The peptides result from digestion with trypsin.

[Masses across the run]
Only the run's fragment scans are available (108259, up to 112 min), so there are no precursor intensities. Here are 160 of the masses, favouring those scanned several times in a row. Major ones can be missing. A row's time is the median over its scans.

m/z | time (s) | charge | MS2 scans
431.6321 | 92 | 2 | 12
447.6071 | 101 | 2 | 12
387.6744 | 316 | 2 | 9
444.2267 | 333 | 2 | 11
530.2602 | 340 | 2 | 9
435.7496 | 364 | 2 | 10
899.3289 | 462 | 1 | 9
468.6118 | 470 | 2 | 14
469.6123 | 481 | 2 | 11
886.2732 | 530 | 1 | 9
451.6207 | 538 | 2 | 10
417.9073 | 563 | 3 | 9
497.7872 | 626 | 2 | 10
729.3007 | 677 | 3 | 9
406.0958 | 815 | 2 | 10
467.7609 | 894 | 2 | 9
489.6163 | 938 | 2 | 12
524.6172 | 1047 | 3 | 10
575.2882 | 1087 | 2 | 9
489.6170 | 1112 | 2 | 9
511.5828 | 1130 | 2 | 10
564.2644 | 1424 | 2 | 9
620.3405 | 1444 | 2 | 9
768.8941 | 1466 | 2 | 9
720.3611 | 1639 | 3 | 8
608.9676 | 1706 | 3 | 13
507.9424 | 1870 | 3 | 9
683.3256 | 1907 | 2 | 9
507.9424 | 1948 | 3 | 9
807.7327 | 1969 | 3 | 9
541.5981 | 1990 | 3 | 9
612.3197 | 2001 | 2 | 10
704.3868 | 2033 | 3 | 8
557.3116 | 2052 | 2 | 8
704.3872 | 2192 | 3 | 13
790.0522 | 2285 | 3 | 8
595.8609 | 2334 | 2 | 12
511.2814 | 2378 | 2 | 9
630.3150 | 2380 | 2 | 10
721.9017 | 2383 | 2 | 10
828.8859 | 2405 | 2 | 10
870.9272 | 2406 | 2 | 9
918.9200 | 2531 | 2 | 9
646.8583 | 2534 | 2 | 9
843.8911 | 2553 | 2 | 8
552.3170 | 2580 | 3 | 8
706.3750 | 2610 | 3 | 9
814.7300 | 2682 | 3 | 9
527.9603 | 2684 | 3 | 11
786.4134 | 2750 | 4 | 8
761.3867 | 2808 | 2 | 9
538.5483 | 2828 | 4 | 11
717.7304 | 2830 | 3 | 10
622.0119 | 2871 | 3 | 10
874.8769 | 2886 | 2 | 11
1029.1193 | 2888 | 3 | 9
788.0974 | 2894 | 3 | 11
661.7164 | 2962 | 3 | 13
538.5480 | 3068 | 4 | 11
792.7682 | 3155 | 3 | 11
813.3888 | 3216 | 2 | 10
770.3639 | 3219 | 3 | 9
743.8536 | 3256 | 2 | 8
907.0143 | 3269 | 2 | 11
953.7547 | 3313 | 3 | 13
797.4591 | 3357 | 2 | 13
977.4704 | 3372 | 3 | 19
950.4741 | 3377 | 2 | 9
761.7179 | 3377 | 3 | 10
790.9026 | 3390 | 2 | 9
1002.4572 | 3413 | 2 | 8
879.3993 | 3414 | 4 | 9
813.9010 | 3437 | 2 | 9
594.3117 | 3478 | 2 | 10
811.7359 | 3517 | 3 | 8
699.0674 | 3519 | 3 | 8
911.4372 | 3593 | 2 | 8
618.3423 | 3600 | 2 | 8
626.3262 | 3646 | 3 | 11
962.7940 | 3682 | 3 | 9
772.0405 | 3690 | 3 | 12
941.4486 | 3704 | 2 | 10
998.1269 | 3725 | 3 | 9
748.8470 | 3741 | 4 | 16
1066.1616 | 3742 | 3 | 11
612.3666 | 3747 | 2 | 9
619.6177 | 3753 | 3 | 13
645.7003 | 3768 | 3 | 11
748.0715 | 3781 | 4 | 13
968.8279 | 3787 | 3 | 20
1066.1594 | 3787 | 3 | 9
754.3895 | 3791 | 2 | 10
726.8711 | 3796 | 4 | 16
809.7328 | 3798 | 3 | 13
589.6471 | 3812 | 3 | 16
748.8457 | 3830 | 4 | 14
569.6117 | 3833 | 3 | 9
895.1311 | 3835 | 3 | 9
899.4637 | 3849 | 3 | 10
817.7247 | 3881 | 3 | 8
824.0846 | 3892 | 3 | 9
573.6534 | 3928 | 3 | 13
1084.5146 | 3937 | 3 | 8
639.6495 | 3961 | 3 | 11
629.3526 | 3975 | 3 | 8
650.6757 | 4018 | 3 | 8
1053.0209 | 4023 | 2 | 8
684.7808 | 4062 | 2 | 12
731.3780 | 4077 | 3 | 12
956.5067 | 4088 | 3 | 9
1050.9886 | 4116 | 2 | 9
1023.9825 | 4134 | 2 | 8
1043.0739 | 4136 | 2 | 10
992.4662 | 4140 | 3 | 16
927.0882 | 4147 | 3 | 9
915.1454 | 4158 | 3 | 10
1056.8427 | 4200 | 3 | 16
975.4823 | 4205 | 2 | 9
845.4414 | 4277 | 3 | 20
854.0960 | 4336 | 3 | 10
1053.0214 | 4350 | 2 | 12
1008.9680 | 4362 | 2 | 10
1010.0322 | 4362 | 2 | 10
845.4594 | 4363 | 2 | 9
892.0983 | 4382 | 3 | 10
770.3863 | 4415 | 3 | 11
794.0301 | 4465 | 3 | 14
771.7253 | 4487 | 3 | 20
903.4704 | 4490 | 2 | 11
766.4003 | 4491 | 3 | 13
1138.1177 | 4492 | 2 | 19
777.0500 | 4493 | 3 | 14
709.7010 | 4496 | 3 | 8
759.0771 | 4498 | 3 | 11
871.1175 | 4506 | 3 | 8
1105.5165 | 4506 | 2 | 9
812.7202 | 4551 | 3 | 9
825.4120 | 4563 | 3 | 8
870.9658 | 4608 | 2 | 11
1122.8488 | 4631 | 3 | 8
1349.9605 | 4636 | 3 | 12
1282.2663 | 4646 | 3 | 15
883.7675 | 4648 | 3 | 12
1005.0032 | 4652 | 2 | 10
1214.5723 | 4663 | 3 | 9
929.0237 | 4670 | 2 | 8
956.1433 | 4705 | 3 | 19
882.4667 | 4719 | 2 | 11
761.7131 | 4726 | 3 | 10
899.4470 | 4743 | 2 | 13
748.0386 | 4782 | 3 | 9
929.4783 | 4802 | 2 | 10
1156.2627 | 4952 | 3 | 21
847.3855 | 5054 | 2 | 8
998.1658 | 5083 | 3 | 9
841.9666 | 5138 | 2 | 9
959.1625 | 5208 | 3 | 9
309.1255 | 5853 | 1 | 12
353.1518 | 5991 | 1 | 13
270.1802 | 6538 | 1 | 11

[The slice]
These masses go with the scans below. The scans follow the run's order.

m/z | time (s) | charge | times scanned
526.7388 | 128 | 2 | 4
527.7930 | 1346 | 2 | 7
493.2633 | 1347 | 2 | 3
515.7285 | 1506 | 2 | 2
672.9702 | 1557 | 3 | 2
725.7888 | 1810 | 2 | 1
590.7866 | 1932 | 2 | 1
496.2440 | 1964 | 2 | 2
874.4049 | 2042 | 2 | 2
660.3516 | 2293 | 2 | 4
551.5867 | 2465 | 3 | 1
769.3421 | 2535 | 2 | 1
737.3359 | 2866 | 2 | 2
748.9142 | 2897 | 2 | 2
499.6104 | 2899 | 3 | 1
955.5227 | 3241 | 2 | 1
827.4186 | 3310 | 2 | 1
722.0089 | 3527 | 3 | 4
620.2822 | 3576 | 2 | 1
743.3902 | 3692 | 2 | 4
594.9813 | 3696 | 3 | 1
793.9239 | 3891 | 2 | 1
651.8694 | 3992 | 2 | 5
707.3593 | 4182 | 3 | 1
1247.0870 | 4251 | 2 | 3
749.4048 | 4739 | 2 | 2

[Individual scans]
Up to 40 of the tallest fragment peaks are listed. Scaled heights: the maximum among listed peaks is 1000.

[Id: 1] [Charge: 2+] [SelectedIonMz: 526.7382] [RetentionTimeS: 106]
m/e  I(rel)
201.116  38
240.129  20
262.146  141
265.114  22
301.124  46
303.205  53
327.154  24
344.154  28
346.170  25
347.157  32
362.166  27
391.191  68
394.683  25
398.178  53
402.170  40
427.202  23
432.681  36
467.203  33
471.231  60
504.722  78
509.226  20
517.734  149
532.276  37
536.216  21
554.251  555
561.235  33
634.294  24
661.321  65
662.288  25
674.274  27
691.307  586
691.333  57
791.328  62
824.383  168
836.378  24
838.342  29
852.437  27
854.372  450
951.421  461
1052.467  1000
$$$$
Call: TPYHYESR
Confidence: very high, 99%
Other contenders: -
Peak labels: 262.15 [y2+] | 344.15 [b3-H2O+] | 362.17 [b3+] | 391.19 [y3+] | 398.18 [internal PYH] | 467.20 [y7-H2O++] | 517.73 [p-H2O++] | 554.25 [y4+] | 634.29 [a5+] | 662.29 [b5+] | 674.27 [y5-NH3+] | 691.31 [y5+] | 791.33 [b6+] | 854.37 [y6+] | 951.42 [y7+] | 1052.47 [p+]

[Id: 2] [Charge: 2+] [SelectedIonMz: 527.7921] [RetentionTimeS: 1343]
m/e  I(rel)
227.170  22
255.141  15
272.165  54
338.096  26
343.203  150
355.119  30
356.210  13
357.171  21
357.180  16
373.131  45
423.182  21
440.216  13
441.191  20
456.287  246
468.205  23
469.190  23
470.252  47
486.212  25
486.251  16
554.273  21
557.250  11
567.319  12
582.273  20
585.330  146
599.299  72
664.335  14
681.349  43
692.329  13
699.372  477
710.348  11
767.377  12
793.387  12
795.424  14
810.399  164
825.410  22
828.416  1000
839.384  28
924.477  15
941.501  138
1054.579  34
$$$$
Call: LIENEIAPR
Confidence: very high, 99%
Other contenders: -
Peak labels: 227.17 [b2+] | 255.14 [y2-NH3+] | 272.17 [y2+] | 343.20 [y3+] | 355.12 [internal ENE-H2O] | 356.21 [b3+] | 357.17 [internal IEN] | 373.13 [internal ENE] | 456.29 [y4+] | 470.25 [b4+] | 486.21 [internal IENE] | 567.32 [y5-H2O+] | 582.27 [b5-NH3+] | 585.33 [y5+] | 599.30 [b5+] | 681.35 [y6-H2O+] | 699.37 [y6+] | 810.40 [y7-H2O+] | 828.42 [y7+] | 924.48 [y8-NH3+] | 941.50 [y8+] | 1054.58 [p+]

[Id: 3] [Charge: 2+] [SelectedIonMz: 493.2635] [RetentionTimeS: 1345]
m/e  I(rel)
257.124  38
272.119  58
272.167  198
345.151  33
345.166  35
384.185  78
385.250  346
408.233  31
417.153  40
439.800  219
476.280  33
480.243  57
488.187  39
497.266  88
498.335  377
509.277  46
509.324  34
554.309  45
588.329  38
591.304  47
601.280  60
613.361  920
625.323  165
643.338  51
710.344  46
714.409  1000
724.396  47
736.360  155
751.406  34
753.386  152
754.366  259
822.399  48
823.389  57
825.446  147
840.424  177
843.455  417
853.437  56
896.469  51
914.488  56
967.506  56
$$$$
Call: AAETDIIPR
Confidence: very high, 99%
Other contenders: -
Peak labels: 272.12 [b3+] | 272.17 [y2+] | 385.25 [y3+] | 488.19 [b5+] | 498.34 [y4+] | 601.28 [b6+] | 613.36 [y5+] | 714.41 [y6+] | 825.45 [y7-H2O+] | 843.46 [y7+] | 896.47 [y8-H2O+] | 914.49 [y8+]

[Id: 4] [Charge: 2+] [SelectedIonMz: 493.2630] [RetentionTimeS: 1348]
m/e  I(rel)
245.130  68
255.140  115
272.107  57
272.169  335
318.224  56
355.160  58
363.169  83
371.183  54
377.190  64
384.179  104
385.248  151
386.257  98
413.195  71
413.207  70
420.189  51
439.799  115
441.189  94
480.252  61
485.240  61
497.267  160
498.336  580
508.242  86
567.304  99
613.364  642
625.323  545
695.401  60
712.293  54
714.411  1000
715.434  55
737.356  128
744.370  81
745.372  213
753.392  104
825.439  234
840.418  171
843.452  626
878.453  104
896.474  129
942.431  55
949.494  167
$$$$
The same precursor as scan 3 and at about the same time. The peaks in common include that scan's y2+, y3+, y4+, y5+, y6+ and y7+.
Call: AAETDIIPR
Confidence: very high, 99%
Other contenders: -
Peak labels: 255.14 [y2-NH3+] | 272.17 [y2+] | 355.16 [b4-H2O+] | 385.25 [y3+] | 498.34 [y4+] | 613.36 [y5+] | 714.41 [y6+] | 825.44 [y7-H2O+] | 843.45 [y7+] | 896.47 [y8-H2O+]

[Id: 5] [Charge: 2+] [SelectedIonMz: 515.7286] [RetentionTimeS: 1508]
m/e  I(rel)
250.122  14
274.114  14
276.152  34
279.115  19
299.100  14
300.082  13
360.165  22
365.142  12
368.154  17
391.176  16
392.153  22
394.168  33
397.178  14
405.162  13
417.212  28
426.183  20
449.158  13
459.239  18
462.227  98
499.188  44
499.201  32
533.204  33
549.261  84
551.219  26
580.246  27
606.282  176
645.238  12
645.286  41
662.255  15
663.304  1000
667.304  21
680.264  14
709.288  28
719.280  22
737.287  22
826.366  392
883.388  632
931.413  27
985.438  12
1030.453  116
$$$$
Call: FGYGGSWEK
Confidence: very high, 99%
Other contenders: -
Peak labels: 274.11 [internal SW] | 276.15 [y2+] | 365.14 [internal YGGS] | 368.15 [b3+] | 462.23 [y3+] | 549.26 [y4+] | 551.22 [b6-H2O+] | 606.28 [y5+] | 645.29 [y6-H2O+] | 663.30 [y6+] | 737.29 [b7-H2O+] | 826.37 [y7+] | 883.39 [y8+] | 1030.45 [p+]

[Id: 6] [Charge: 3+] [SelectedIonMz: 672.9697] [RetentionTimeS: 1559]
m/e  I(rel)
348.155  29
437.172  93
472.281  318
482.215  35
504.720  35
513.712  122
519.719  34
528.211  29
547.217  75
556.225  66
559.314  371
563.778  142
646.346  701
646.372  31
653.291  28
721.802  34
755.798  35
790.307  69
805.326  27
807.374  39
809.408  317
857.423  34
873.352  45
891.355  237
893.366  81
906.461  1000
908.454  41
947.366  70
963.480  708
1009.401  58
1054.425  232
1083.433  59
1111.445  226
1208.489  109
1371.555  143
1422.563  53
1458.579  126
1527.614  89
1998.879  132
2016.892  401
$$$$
Call: SGC(+57.02)VRDDTYGPYSSPSLR
Confidence: very high, 99%
Other contenders: -
Peak labels: 348.16 [internal PYS] | 437.17 [b8-H2O++] | 472.28 [y4+] | 547.22 [b10-H2O++] | 556.23 [b10++] | 559.31 [y5+] | 563.78 [y10++] | 646.35 [y6+] | 790.31 [b7+] | 807.37 [y14++] | 809.41 [y7+] | 873.35 [b8-H2O+] | 891.36 [b8+] | 906.46 [y8+] | 963.48 [y9+] | 1054.43 [b9+] | 1111.45 [b10+] | 1208.49 [b11+] | 1371.56 [b12+] | 1458.58 [b13+] | 1527.61 [b14-H2O+] | 2016.89 [p+]

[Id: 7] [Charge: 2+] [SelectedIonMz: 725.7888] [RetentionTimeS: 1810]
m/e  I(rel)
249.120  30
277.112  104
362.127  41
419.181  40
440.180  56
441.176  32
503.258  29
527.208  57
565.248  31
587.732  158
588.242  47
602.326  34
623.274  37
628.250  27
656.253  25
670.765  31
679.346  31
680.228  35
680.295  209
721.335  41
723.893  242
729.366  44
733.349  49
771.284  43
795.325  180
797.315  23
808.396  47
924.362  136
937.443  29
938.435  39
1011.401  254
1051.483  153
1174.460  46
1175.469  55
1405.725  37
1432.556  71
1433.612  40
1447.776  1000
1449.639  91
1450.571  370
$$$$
Call: FEYSEDGGFEDR
Confidence: very high, 99%
Other contenders: -
Peak labels: 249.12 [a2+] | 277.11 [b2+] | 419.18 [y3+] | 440.18 [b3+] | 527.21 [b4+] | 587.73 [y10++] | 623.27 [y5+] | 656.25 [b5+] | 680.30 [y6+] | 771.28 [b6+] | 795.33 [y7+] | 924.36 [y8+] | 1011.40 [y9+] | 1174.46 [y10+] | 1175.47 [y10+ 13C] | 1450.57 [p+]

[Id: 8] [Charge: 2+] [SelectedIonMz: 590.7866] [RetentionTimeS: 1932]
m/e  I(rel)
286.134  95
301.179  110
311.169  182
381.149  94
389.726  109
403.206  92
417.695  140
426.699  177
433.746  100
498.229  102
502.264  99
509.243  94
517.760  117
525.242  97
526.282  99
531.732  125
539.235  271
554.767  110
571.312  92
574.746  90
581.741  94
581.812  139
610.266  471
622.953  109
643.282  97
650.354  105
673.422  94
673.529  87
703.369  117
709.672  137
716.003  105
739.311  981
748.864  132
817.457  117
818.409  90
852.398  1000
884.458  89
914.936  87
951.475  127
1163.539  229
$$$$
Call: AASVLEAC(+57.02)GFR
Confidence: high, 95%
Other contenders: -
Peak labels: 311.17 [b4-H2O+] | 417.70 [y7-H2O++] | 426.70 [y7++] | 539.24 [y4+] | 571.31 [b6+] | 610.27 [y5+] | 739.31 [y6+] | 852.40 [y7+] | 951.48 [y8+]

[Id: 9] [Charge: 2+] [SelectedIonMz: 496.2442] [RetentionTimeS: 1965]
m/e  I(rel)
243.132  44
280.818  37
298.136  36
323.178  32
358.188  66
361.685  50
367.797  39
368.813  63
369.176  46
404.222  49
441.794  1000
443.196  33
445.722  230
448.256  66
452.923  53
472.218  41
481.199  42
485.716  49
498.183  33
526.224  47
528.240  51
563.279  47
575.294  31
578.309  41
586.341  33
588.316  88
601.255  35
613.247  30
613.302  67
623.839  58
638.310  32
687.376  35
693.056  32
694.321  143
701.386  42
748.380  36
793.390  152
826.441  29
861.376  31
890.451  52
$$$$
Call: TPVMDGLMK
Confidence: very high, 98%
Other contenders: -
Peak labels: 443.20 [internal PVMD] | 445.72 [y8++] | 448.26 [y4+] | 526.22 [b5-H2O+] | 563.28 [y5+] | 601.26 [b6+] | 694.32 [y6+] | 793.39 [y7+] | 890.45 [y8+]

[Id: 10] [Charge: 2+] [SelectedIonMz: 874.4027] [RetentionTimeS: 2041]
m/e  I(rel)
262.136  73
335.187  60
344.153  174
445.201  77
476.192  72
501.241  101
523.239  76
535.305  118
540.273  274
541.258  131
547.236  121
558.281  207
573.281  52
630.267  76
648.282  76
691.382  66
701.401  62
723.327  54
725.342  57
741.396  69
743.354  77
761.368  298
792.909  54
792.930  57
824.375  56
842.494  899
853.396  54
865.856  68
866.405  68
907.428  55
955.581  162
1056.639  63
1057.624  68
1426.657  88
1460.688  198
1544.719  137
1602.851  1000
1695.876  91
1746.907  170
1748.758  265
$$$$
Call: MAVQAAETYGYNVSDK with an M+1 precursor
Confidence: moderate, 75%
Other contenders: -
Peak labels: 262.14 [y2+] | 501.24 [b5+] | 723.33 [y13++] | 725.34 [y6+] | 1544.72 [y14+]

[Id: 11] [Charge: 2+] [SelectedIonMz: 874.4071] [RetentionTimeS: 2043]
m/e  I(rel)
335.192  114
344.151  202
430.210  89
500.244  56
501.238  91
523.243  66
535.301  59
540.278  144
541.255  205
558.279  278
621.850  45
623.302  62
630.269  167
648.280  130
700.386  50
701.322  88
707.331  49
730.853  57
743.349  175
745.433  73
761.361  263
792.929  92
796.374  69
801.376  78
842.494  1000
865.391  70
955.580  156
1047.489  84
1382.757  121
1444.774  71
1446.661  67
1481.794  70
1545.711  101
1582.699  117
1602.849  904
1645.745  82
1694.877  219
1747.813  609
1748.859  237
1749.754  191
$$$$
Call: MAVQAAETYGYNVSDK with an M+1 precursor
Confidence: very low, 35%
Other contenders: MAVQAAETYGYN(+0.98)VSDK, very low, 10%
Either deamidation, or the instrument picked a heavier isotope.
Peak labels (first sequence): 430.21 [b4+] | 701.32 [b7+] | 707.33 [y6-H2O+] | 865.39 [p-NH3++] | 1582.70 [b15-H2O+]

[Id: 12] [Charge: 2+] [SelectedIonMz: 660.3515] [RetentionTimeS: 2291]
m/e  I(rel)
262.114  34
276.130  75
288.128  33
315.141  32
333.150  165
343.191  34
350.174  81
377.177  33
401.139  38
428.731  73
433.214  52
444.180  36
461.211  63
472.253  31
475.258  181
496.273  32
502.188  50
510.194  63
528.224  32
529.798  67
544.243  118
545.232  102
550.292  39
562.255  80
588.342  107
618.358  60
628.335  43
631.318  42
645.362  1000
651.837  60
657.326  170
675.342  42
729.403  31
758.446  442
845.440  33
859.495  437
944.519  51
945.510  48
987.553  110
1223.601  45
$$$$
Call: ANFQTIGLSAAAR
Confidence: very high, 99%
Other contenders: -
Peak labels: 276.13 [internal FQ] | 315.14 [b3-H2O+] | 333.15 [b3+] | 377.18 [internal FQT] | 433.21 [a4+] | 444.18 [b4-NH3+] | 461.21 [b4+] | 475.26 [y5+] | 544.24 [b5-H2O+] | 545.23 [b5-NH3+] | 562.26 [b5+] | 588.34 [y6+] | 628.34 [y7-NH3+] | 645.36 [y7+] | 651.84 [p-NH3++] | 657.33 [b6-H2O+] | 675.34 [b6+] | 758.45 [y8+] | 845.44 [b8+] | 859.50 [y9+] | 987.55 [y10+]

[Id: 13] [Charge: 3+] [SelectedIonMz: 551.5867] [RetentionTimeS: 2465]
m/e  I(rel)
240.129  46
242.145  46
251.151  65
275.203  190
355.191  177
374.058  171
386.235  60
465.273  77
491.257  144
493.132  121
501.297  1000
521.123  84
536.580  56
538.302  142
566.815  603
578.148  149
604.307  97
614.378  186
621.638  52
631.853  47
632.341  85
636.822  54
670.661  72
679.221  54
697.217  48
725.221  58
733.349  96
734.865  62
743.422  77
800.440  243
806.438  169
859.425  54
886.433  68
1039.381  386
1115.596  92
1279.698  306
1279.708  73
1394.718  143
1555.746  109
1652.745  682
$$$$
Call: C(+39.99)DDFGFKGELPEKK
Confidence: moderate, 70%
Other contenders: -
Peak labels: 242.15 [y4-H2O++] | 251.15 [y4++] | 275.20 [y2+] | 355.19 [internal PEK] | 374.06 [b3+] | 386.24 [y3-H2O+] | 493.13 [a4+] | 501.30 [y4+] | 521.12 [b4+] | 538.30 [y9++] | 566.82 [y10++] | 578.15 [b5+] | 614.38 [y5+] | 697.22 [a6+] | 725.22 [b6+] | 743.42 [y6+] | 800.44 [y7+] | 1039.38 [b9+] | 1115.60 [y10-NH3+] | 1279.71 [y11+] | 1394.72 [y12+] | 1652.75 [p+]

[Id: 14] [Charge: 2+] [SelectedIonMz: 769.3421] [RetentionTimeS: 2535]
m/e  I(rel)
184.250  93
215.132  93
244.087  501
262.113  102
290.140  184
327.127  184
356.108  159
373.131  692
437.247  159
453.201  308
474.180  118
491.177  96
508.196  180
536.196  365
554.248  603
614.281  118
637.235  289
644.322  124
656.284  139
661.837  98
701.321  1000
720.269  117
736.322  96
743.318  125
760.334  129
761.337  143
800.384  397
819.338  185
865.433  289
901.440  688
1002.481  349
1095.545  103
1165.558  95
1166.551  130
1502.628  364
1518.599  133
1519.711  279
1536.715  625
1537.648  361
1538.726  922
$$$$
Call: NEEYTTVFTYDR
Confidence: very high, 99%
Other contenders: -
Peak labels: 244.09 [b2+] | 290.14 [y2+] | 356.11 [b3-NH3+] | 373.13 [b3+] | 453.20 [y3+] | 508.20 [a4+] | 536.20 [b4+] | 554.25 [y4+] | 637.24 [b5+] | 701.32 [y5+] | 720.27 [b6-H2O+] | 760.33 [p-H2O++] | 800.38 [y6+] | 819.34 [b7-H2O+] | 901.44 [y7+] | 1002.48 [y8+] | 1165.56 [y9+] | 1166.55 [y9+ 13C]

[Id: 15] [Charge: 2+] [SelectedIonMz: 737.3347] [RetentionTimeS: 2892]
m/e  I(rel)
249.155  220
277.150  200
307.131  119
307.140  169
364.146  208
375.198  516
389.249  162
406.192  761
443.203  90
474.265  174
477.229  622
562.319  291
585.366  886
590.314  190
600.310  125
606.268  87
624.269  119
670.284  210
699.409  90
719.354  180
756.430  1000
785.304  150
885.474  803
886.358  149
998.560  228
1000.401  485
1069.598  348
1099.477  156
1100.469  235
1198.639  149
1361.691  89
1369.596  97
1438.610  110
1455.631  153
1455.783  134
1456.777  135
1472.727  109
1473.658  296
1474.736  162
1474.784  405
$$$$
Call: NLFVNTDTFDC(+57.02)K
Confidence: very high, 99%
Other contenders: -
Peak labels: 307.14 [y2+] | 375.20 [b3+] | 474.27 [b4+] | 670.28 [y5+] | 785.30 [y6+] | 886.36 [y7+] | 1000.40 [y8+] | 1099.48 [y9+] | 1473.66 [p+]
Likely also present: LYEALEGNPVTIR (2+), giving 389.25 [y3+] | 406.19 [b3+] | 477.23 [b4+] | 585.37 [y5+] | 590.31 [b5+] | 699.41 [y6+] | 719.35 [b6+] | 756.43 [y7+] | 885.47 [y8+] | 998.56 [y9+] | 1069.60 [y10+] | 1198.64 [y11+] | 1361.69 [y12+]

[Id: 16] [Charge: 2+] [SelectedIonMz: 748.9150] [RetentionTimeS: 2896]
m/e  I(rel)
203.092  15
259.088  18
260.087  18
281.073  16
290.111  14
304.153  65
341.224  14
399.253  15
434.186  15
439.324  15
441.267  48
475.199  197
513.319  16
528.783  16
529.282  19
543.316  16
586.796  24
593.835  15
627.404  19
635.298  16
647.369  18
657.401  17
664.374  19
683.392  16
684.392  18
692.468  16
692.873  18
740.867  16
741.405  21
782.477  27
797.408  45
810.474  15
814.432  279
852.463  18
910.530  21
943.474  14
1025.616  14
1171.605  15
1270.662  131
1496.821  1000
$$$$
Call: ILVDLEPLKGDER
Confidence: high, 90%
Other contenders: -
Peak labels: 304.15 [y2+] | 441.27 [b4+] | 528.78 [y9++] | 529.28 [y9++ 13C] | 683.39 [b6+] | 797.41 [y7-NH3+] | 814.43 [y7+] | 943.47 [y8+] | 1171.61 [y10+] | 1270.66 [y11+] | 1496.82 [p+]

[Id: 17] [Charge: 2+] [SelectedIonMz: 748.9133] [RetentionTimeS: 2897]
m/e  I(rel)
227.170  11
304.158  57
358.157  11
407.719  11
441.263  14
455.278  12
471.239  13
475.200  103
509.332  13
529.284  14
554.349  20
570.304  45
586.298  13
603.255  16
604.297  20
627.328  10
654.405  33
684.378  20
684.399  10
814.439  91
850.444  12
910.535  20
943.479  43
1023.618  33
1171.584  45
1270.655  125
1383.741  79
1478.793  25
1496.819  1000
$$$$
The same precursor as scan 16 and at about the same time. Shared peaks include scan 16's b4+, y2+, y7+, y8+, y10+ and y11+.
Call: ILVDLEPLKGDER
Confidence: very high, 99%
Other contenders: -
Peak labels: 227.17 [b2+] | 304.16 [y2+] | 358.16 [internal DLE] | 407.72 [y7++] | 441.26 [b4+] | 554.35 [b5+] | 586.30 [y10++] | 604.30 [y5+] | 627.33 [y11-NH3++] | 814.44 [y7+] | 943.48 [y8+] | 1171.58 [y10+] | 1270.66 [y11+] | 1383.74 [y12+] | 1496.82 [p+]

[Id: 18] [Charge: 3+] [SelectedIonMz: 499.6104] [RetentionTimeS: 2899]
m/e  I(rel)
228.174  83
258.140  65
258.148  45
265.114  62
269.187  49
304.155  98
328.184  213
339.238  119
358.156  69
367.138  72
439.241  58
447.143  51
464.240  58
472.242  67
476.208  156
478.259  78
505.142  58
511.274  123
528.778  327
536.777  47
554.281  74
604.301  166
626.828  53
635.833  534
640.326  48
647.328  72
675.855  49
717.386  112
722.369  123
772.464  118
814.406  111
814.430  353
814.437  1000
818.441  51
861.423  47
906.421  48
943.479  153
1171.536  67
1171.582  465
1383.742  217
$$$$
The same neutral mass as scan 17, at another charge and at about the same time. Recurring here: that scan's y2+, y5+, y7+, y8+, y10+ and y12+.
Call: ILVDLEPLKGDER
Confidence: very high, 99%
Other contenders: -
Peak labels: 304.16 [y2+] | 328.18 [internal LVD] | 339.24 [internal PLK] | 358.16 [internal DLE] | 472.24 [y8++] | 476.21 [y4+] | 528.78 [y9++] | 604.30 [y5+] | 626.83 [y11-H2O++] | 635.83 [y11++] | 640.33 [internal PLKGDE] | 717.39 [y6+] | 814.44 [y7+] | 943.48 [y8+] | 1171.58 [y10+] | 1383.74 [y12+]

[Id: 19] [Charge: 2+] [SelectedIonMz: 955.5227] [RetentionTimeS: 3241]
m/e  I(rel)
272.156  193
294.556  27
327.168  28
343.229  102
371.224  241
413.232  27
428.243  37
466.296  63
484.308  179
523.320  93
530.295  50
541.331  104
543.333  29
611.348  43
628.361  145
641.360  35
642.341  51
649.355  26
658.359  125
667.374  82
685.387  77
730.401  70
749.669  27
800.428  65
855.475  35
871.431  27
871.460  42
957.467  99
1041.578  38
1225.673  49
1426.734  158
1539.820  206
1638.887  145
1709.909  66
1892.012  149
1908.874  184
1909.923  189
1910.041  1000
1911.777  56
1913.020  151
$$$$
Call: SIAVIGSGPSGLAAAQQLNR
Confidence: very high, 99%
Other contenders: -
Peak labels: 272.16 [b3+] | 371.22 [b4+] | 466.30 [b5-H2O+] | 484.31 [b5+] | 523.32 [b6-H2O+] | 530.30 [y4+] | 541.33 [b6+] | 628.36 [b7+] | 658.36 [y5+] | 667.37 [b8-H2O+] | 685.39 [b8+] | 800.43 [y7+] | 855.48 [y18++] | 871.46 [y8+] | 1041.58 [y10+] | 1225.67 [y12+] | 1426.73 [y15+] | 1539.82 [y16+] | 1638.89 [y17+] | 1709.91 [y18+] | 1910.04 [p+]

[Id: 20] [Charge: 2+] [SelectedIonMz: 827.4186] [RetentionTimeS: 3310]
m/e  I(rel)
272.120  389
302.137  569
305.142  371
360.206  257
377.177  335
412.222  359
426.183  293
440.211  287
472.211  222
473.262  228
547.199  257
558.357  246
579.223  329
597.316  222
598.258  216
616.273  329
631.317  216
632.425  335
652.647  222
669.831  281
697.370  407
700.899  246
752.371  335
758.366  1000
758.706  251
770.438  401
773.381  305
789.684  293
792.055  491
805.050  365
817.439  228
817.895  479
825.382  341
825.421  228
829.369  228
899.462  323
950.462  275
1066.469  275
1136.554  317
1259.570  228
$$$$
Call: no reliable match

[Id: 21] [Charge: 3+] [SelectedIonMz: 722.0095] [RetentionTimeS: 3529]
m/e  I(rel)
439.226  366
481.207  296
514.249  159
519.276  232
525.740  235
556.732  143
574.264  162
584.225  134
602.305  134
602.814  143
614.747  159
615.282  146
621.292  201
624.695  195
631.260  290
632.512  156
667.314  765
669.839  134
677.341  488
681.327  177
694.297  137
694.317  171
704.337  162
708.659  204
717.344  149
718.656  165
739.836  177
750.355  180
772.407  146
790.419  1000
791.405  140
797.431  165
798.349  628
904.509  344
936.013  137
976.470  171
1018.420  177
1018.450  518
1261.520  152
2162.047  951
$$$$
Call: FRPEFIIDQGYMNNTYR
Confidence: very high, 99%
Other contenders: -
Peak labels: 439.23 [y3+] | 481.21 [y7++] | 602.31 [b10++] | 631.26 [y10++] | 667.31 [y5+] | 677.34 [b5+] | 772.41 [b6-H2O+] | 790.42 [b6+] | 798.35 [y6+] | 1018.45 [y8+] | 1261.52 [y10+]

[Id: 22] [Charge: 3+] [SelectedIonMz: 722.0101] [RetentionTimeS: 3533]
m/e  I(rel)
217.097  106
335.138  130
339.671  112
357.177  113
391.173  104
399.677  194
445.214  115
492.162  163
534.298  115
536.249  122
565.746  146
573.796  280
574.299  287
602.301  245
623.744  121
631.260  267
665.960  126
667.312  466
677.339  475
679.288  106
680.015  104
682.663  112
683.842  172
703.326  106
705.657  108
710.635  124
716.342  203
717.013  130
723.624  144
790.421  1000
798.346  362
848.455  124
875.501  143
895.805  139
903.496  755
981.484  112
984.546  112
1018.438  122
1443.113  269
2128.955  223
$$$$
The same precursor as scan 21 and at about the same time. Shared peaks include scan 21's b5+, b6+, b10++, y5+, y6+, y8+ and y10++.
Call: FRPEFIIDQGYMNNTYR
Confidence: high, 90%
Other contenders: -
Peak labels: 391.17 [y6-NH3++] | 399.68 [y6++] | 536.25 [y4-NH3+] | 573.80 [b9++] | 574.30 [b9++ 13C] | 602.30 [b10++] | 631.26 [y10++] | 667.31 [y5+] | 677.34 [b5+] | 679.29 [y11-NH3++] | 683.84 [b11++] | 716.34 [p-NH3+++] | 790.42 [b6+] | 798.35 [y6+] | 875.50 [a7+] | 903.50 [b7+] | 1018.44 [y8+]

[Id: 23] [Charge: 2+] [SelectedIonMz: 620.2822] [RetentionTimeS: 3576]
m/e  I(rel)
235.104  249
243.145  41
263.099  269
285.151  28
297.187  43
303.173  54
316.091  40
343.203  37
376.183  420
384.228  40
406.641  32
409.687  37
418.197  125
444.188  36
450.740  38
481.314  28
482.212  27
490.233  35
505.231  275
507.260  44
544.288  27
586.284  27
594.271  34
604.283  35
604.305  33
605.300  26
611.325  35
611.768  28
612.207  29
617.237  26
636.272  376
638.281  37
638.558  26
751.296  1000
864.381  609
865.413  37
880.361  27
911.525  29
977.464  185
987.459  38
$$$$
Call: DFLLDMSDAGR
Confidence: very high, 99%
Other contenders: -
Peak labels: 235.10 [a2+] | 263.10 [b2+] | 303.17 [y3+] | 376.18 [b3+] | 418.20 [y4+] | 505.23 [y5+] | 586.28 [b5-H2O+] | 604.28 [b5+] | 611.77 [p-NH3++] | 636.27 [y6+] | 751.30 [y7+] | 864.38 [y8+] | 977.46 [y9+]

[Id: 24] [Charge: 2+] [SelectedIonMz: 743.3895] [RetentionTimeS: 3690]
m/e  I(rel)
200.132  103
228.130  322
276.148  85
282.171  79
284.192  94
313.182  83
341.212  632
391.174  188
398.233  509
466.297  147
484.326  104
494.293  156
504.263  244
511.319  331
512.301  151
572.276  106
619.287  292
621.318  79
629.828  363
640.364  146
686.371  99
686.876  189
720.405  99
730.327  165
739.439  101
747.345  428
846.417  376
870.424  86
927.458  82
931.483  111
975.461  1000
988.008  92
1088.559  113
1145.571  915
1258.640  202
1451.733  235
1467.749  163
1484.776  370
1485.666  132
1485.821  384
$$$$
Call: NLLGLEVQDLDEK
Confidence: very high, 99%
Other contenders: -
Peak labels: 228.13 [b2+] | 341.21 [b3+] | 391.17 [y3+] | 398.23 [b4+] | 494.29 [b5-NH3+] | 504.26 [y4+] | 511.32 [b5+] | 619.29 [y5+] | 621.32 [y11-NH3++] | 629.83 [y11++] | 640.36 [b6+] | 686.37 [y12++] | 730.33 [y6-NH3+] | 739.44 [b7+] | 747.35 [y6+] | 846.42 [y7+] | 975.46 [y8+] | 1088.56 [y9+] | 1145.57 [y10+] | 1258.64 [y11+]

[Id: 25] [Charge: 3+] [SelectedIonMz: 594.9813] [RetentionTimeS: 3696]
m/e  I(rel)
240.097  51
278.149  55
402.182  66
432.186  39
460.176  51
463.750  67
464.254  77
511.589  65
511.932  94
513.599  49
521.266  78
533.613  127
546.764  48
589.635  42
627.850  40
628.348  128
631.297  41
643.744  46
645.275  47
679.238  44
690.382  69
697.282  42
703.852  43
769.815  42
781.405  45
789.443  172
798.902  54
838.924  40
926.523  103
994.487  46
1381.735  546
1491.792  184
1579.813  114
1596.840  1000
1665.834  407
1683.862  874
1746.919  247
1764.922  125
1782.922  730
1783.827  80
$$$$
Call: VSSQQDIVHVAELVMK
Confidence: very high, 99%
Other contenders: -
Peak labels: 278.15 [y2+] | 463.75 [y8++] | 464.25 [y8++ 13C] | 645.28 [b6+] | 690.38 [y6+] | 703.85 [b13++] | 789.44 [y7+] | 798.90 [y14++] | 926.52 [y8+] | 994.49 [b9+] | 1381.74 [y12+] | 1491.79 [y13-H2O+] | 1579.81 [y14-NH3+] | 1596.84 [y14+] | 1665.83 [y15-H2O+] | 1683.86 [y15+] | 1782.92 [p+]

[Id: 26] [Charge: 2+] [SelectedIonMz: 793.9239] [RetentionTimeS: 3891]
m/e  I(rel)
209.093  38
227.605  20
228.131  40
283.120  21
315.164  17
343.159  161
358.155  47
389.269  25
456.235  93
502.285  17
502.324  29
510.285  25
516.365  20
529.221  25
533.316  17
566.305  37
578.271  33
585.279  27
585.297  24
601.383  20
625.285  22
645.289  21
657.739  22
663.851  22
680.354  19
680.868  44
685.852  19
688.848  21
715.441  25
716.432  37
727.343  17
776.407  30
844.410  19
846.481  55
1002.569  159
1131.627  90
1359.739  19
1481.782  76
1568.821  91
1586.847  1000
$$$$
Call: NLDIEGVMNVLNKK
Confidence: high, 90%
Other contenders: -
Peak labels: 228.13 [b2+] | 315.16 [a3+] | 343.16 [b3+] | 456.24 [b4+] | 502.32 [y4+] | 566.31 [y10++] | 585.28 [b5+] | 625.29 [b6-NH3+] | 680.35 [y12++] | 715.44 [y6+] | 846.48 [y7+] | 1002.57 [y9+] | 1131.63 [y10+] | 1359.74 [y12+] | 1586.85 [p+]

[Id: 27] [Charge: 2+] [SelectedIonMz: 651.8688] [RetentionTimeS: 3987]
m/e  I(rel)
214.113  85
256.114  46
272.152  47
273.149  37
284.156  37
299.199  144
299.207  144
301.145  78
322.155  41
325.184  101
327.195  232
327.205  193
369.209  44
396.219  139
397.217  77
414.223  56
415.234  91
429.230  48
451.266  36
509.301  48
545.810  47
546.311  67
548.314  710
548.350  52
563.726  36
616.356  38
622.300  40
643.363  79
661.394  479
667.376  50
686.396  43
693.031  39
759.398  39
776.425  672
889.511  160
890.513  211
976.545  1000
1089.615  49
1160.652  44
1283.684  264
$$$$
Call: AAAISLDIPLYR
Confidence: very high, 99%
Other contenders: -
Peak labels: 299.21 [a4+] | 327.21 [b4+] | 396.22 [b5-H2O+] | 429.23 [internal ISLD] | 451.27 [y3+] | 509.30 [b6-H2O+] | 548.31 [y4+] | 616.36 [y11++] | 643.36 [p-NH3++] | 661.39 [y5+] | 759.40 [y6-NH3+] | 776.43 [y6+] | 889.51 [y7+] | 976.55 [y8+] | 1089.62 [y9+] | 1160.65 [y10+]

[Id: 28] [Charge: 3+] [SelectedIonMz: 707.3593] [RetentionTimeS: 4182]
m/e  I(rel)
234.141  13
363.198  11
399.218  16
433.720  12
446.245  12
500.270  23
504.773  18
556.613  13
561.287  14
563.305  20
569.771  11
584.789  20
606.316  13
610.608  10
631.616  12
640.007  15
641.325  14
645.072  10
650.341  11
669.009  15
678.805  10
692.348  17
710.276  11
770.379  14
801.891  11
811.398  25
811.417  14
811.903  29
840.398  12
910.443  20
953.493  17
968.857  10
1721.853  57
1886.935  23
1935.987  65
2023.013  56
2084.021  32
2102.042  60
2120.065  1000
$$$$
Call: PSTLTGPDAIKEAFETIDSK
Confidence: very high, 99%
Other contenders: -
Peak labels: 234.14 [y2+] | 399.22 [b4+] | 500.27 [b5+] | 563.31 [y5+] | 641.33 [b13++] | 692.35 [y6+] | 770.38 [b15-H2O++] | 801.89 [y15-H2O++] | 840.40 [b9+] | 910.44 [y8+] | 953.49 [b10+] | 1721.85 [y16+] | 1886.94 [b18+] | 1935.99 [y18+] | 2023.01 [y19+] | 2120.07 [p+]

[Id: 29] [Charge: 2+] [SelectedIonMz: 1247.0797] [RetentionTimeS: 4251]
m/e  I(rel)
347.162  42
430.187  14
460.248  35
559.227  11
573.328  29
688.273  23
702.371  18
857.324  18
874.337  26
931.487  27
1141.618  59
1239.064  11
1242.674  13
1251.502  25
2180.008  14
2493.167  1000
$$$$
Call: NSLDEEGEYDVTPITQEIIDGR
Confidence: very high, 99%
Other contenders: -
Peak labels: 347.16 [y3+] | 430.19 [b4+] | 460.25 [y4+] | 559.23 [b5+] | 573.33 [y5+] | 688.27 [b6+] | 702.37 [y6+] | 857.32 [b8-NH3+] | 874.34 [b8+] | 931.49 [y8+] | 1141.62 [y10+] | 1242.67 [y11+] | 1251.50 [b11+]

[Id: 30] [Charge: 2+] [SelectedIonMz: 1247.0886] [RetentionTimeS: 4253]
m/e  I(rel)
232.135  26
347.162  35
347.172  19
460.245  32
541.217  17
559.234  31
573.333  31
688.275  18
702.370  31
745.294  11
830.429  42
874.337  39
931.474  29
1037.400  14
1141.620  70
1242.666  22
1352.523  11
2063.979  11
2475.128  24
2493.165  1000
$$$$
The same precursor as scan 29 and at about the same time. Shared peaks include scan 29's b6+, b8+, y4+, y5+, y6+, y8+, y10+ and y11+.
Call: NSLDEEGEYDVTPITQEIIDGR
Confidence: very high, 99%
Other contenders: -
Peak labels: 232.14 [y2+] | 347.17 [y3+] | 460.25 [y4+] | 541.22 [b5-H2O+] | 559.23 [b5+] | 573.33 [y5+] | 688.28 [b6+] | 702.37 [y6+] | 745.29 [b7+] | 830.43 [y7+] | 874.34 [b8+] | 931.47 [y8+] | 1037.40 [b9+] | 1141.62 [y10+] | 1242.67 [y11+] | 1352.52 [b12+] | 2063.98 [y18+]

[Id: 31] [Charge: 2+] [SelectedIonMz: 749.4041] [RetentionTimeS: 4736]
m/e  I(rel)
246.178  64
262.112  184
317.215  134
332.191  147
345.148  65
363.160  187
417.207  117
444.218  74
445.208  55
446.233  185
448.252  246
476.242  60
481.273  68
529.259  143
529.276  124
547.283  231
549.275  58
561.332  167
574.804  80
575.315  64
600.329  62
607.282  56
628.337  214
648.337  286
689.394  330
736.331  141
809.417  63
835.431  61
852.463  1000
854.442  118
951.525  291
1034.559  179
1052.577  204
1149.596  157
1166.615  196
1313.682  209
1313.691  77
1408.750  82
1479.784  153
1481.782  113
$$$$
Call: AIFNTVYQLMAVK
Confidence: very high, 99%
Other contenders: -
Peak labels: 246.18 [y2+] | 317.22 [y3+] | 332.19 [b3+] | 363.16 [internal FNT] | 446.23 [b4+] | 448.25 [y4+] | 529.28 [b5-H2O+] | 547.28 [b5+] | 561.33 [y5+] | 574.80 [y10-H2O++] | 628.34 [b6-H2O+] | 648.34 [y11-H2O++] | 689.39 [y6+] | 809.42 [b7+] | 835.43 [y7-NH3+] | 852.46 [y7+] | 951.53 [y8+] | 1034.56 [y9-H2O+] | 1052.58 [y9+] | 1149.60 [y10-NH3+] | 1166.62 [y10+] | 1313.69 [y11+] | 1408.75 [y12-H2O+]

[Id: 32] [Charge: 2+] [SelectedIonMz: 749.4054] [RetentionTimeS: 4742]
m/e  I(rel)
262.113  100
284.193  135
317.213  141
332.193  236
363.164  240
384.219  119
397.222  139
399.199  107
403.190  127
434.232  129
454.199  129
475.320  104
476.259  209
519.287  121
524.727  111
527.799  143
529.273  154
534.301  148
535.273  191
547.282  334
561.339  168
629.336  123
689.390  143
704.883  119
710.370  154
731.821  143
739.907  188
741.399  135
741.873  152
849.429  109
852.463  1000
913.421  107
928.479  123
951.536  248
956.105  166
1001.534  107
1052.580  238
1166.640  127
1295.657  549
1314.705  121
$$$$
Same precursor as scan 31 and at about the same time. Recurring here: scan 31's b5+, y3+, y5+, y6+, y7+, y8+, y9+ and y10+.
Call: AIFNTVYQLMAVK
Confidence: very high, 99%
Other contenders: -
Peak labels: 317.21 [y3+] | 332.19 [b3+] | 363.16 [internal FNT] | 476.26 [y8++] | 519.29 [a5+] | 529.27 [b5-H2O+] | 547.28 [b5+] | 561.34 [y5+] | 629.34 [b6-NH3+] | 689.39 [y6+] | 704.88 [y12-H2O++] | 852.46 [y7+] | 951.54 [y8+] | 1052.58 [y9+] | 1166.64 [y10+] | 1295.66 [y11-H2O+]

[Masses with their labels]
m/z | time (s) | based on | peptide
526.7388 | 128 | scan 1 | TPYHYESR
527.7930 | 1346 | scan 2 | LIENEIAPR
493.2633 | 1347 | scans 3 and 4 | AAETDIIPR
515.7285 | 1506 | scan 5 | FGYGGSWEK
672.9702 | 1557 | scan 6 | SGC(+57.02)VRDDTYGPYSSPSLR
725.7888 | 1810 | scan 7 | FEYSEDGGFEDR
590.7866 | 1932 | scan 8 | AASVLEAC(+57.02)GFR
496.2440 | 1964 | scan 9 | TPVMDGLMK
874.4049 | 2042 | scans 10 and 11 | MAVQAAETYGYNVSDK with an M+1 precursor (uncertain)
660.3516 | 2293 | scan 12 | ANFQTIGLSAAAR
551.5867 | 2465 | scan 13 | C(+39.99)DDFGFKGELPEKK (uncertain)
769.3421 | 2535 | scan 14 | NEEYTTVFTYDR
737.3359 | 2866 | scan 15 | NLFVNTDTFDC(+57.02)K
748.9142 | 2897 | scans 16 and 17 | ILVDLEPLKGDER
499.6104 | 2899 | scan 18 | ILVDLEPLKGDER
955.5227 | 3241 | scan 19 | SIAVIGSGPSGLAAAQQLNR
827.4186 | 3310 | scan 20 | unknown
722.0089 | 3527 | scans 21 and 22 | FRPEFIIDQGYMNNTYR
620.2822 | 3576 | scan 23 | DFLLDMSDAGR
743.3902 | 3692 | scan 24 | NLLGLEVQDLDEK
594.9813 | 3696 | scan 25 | VSSQQDIVHVAELVMK
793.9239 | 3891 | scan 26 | NLDIEGVMNVLNKK
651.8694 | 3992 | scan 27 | AAAISLDIPLYR
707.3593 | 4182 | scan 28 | PSTLTGPDAIKEAFETIDSK
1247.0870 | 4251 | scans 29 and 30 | NSLDEEGEYDVTPITQEIIDGR
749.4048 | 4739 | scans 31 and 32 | AIFNTVYQLMAVK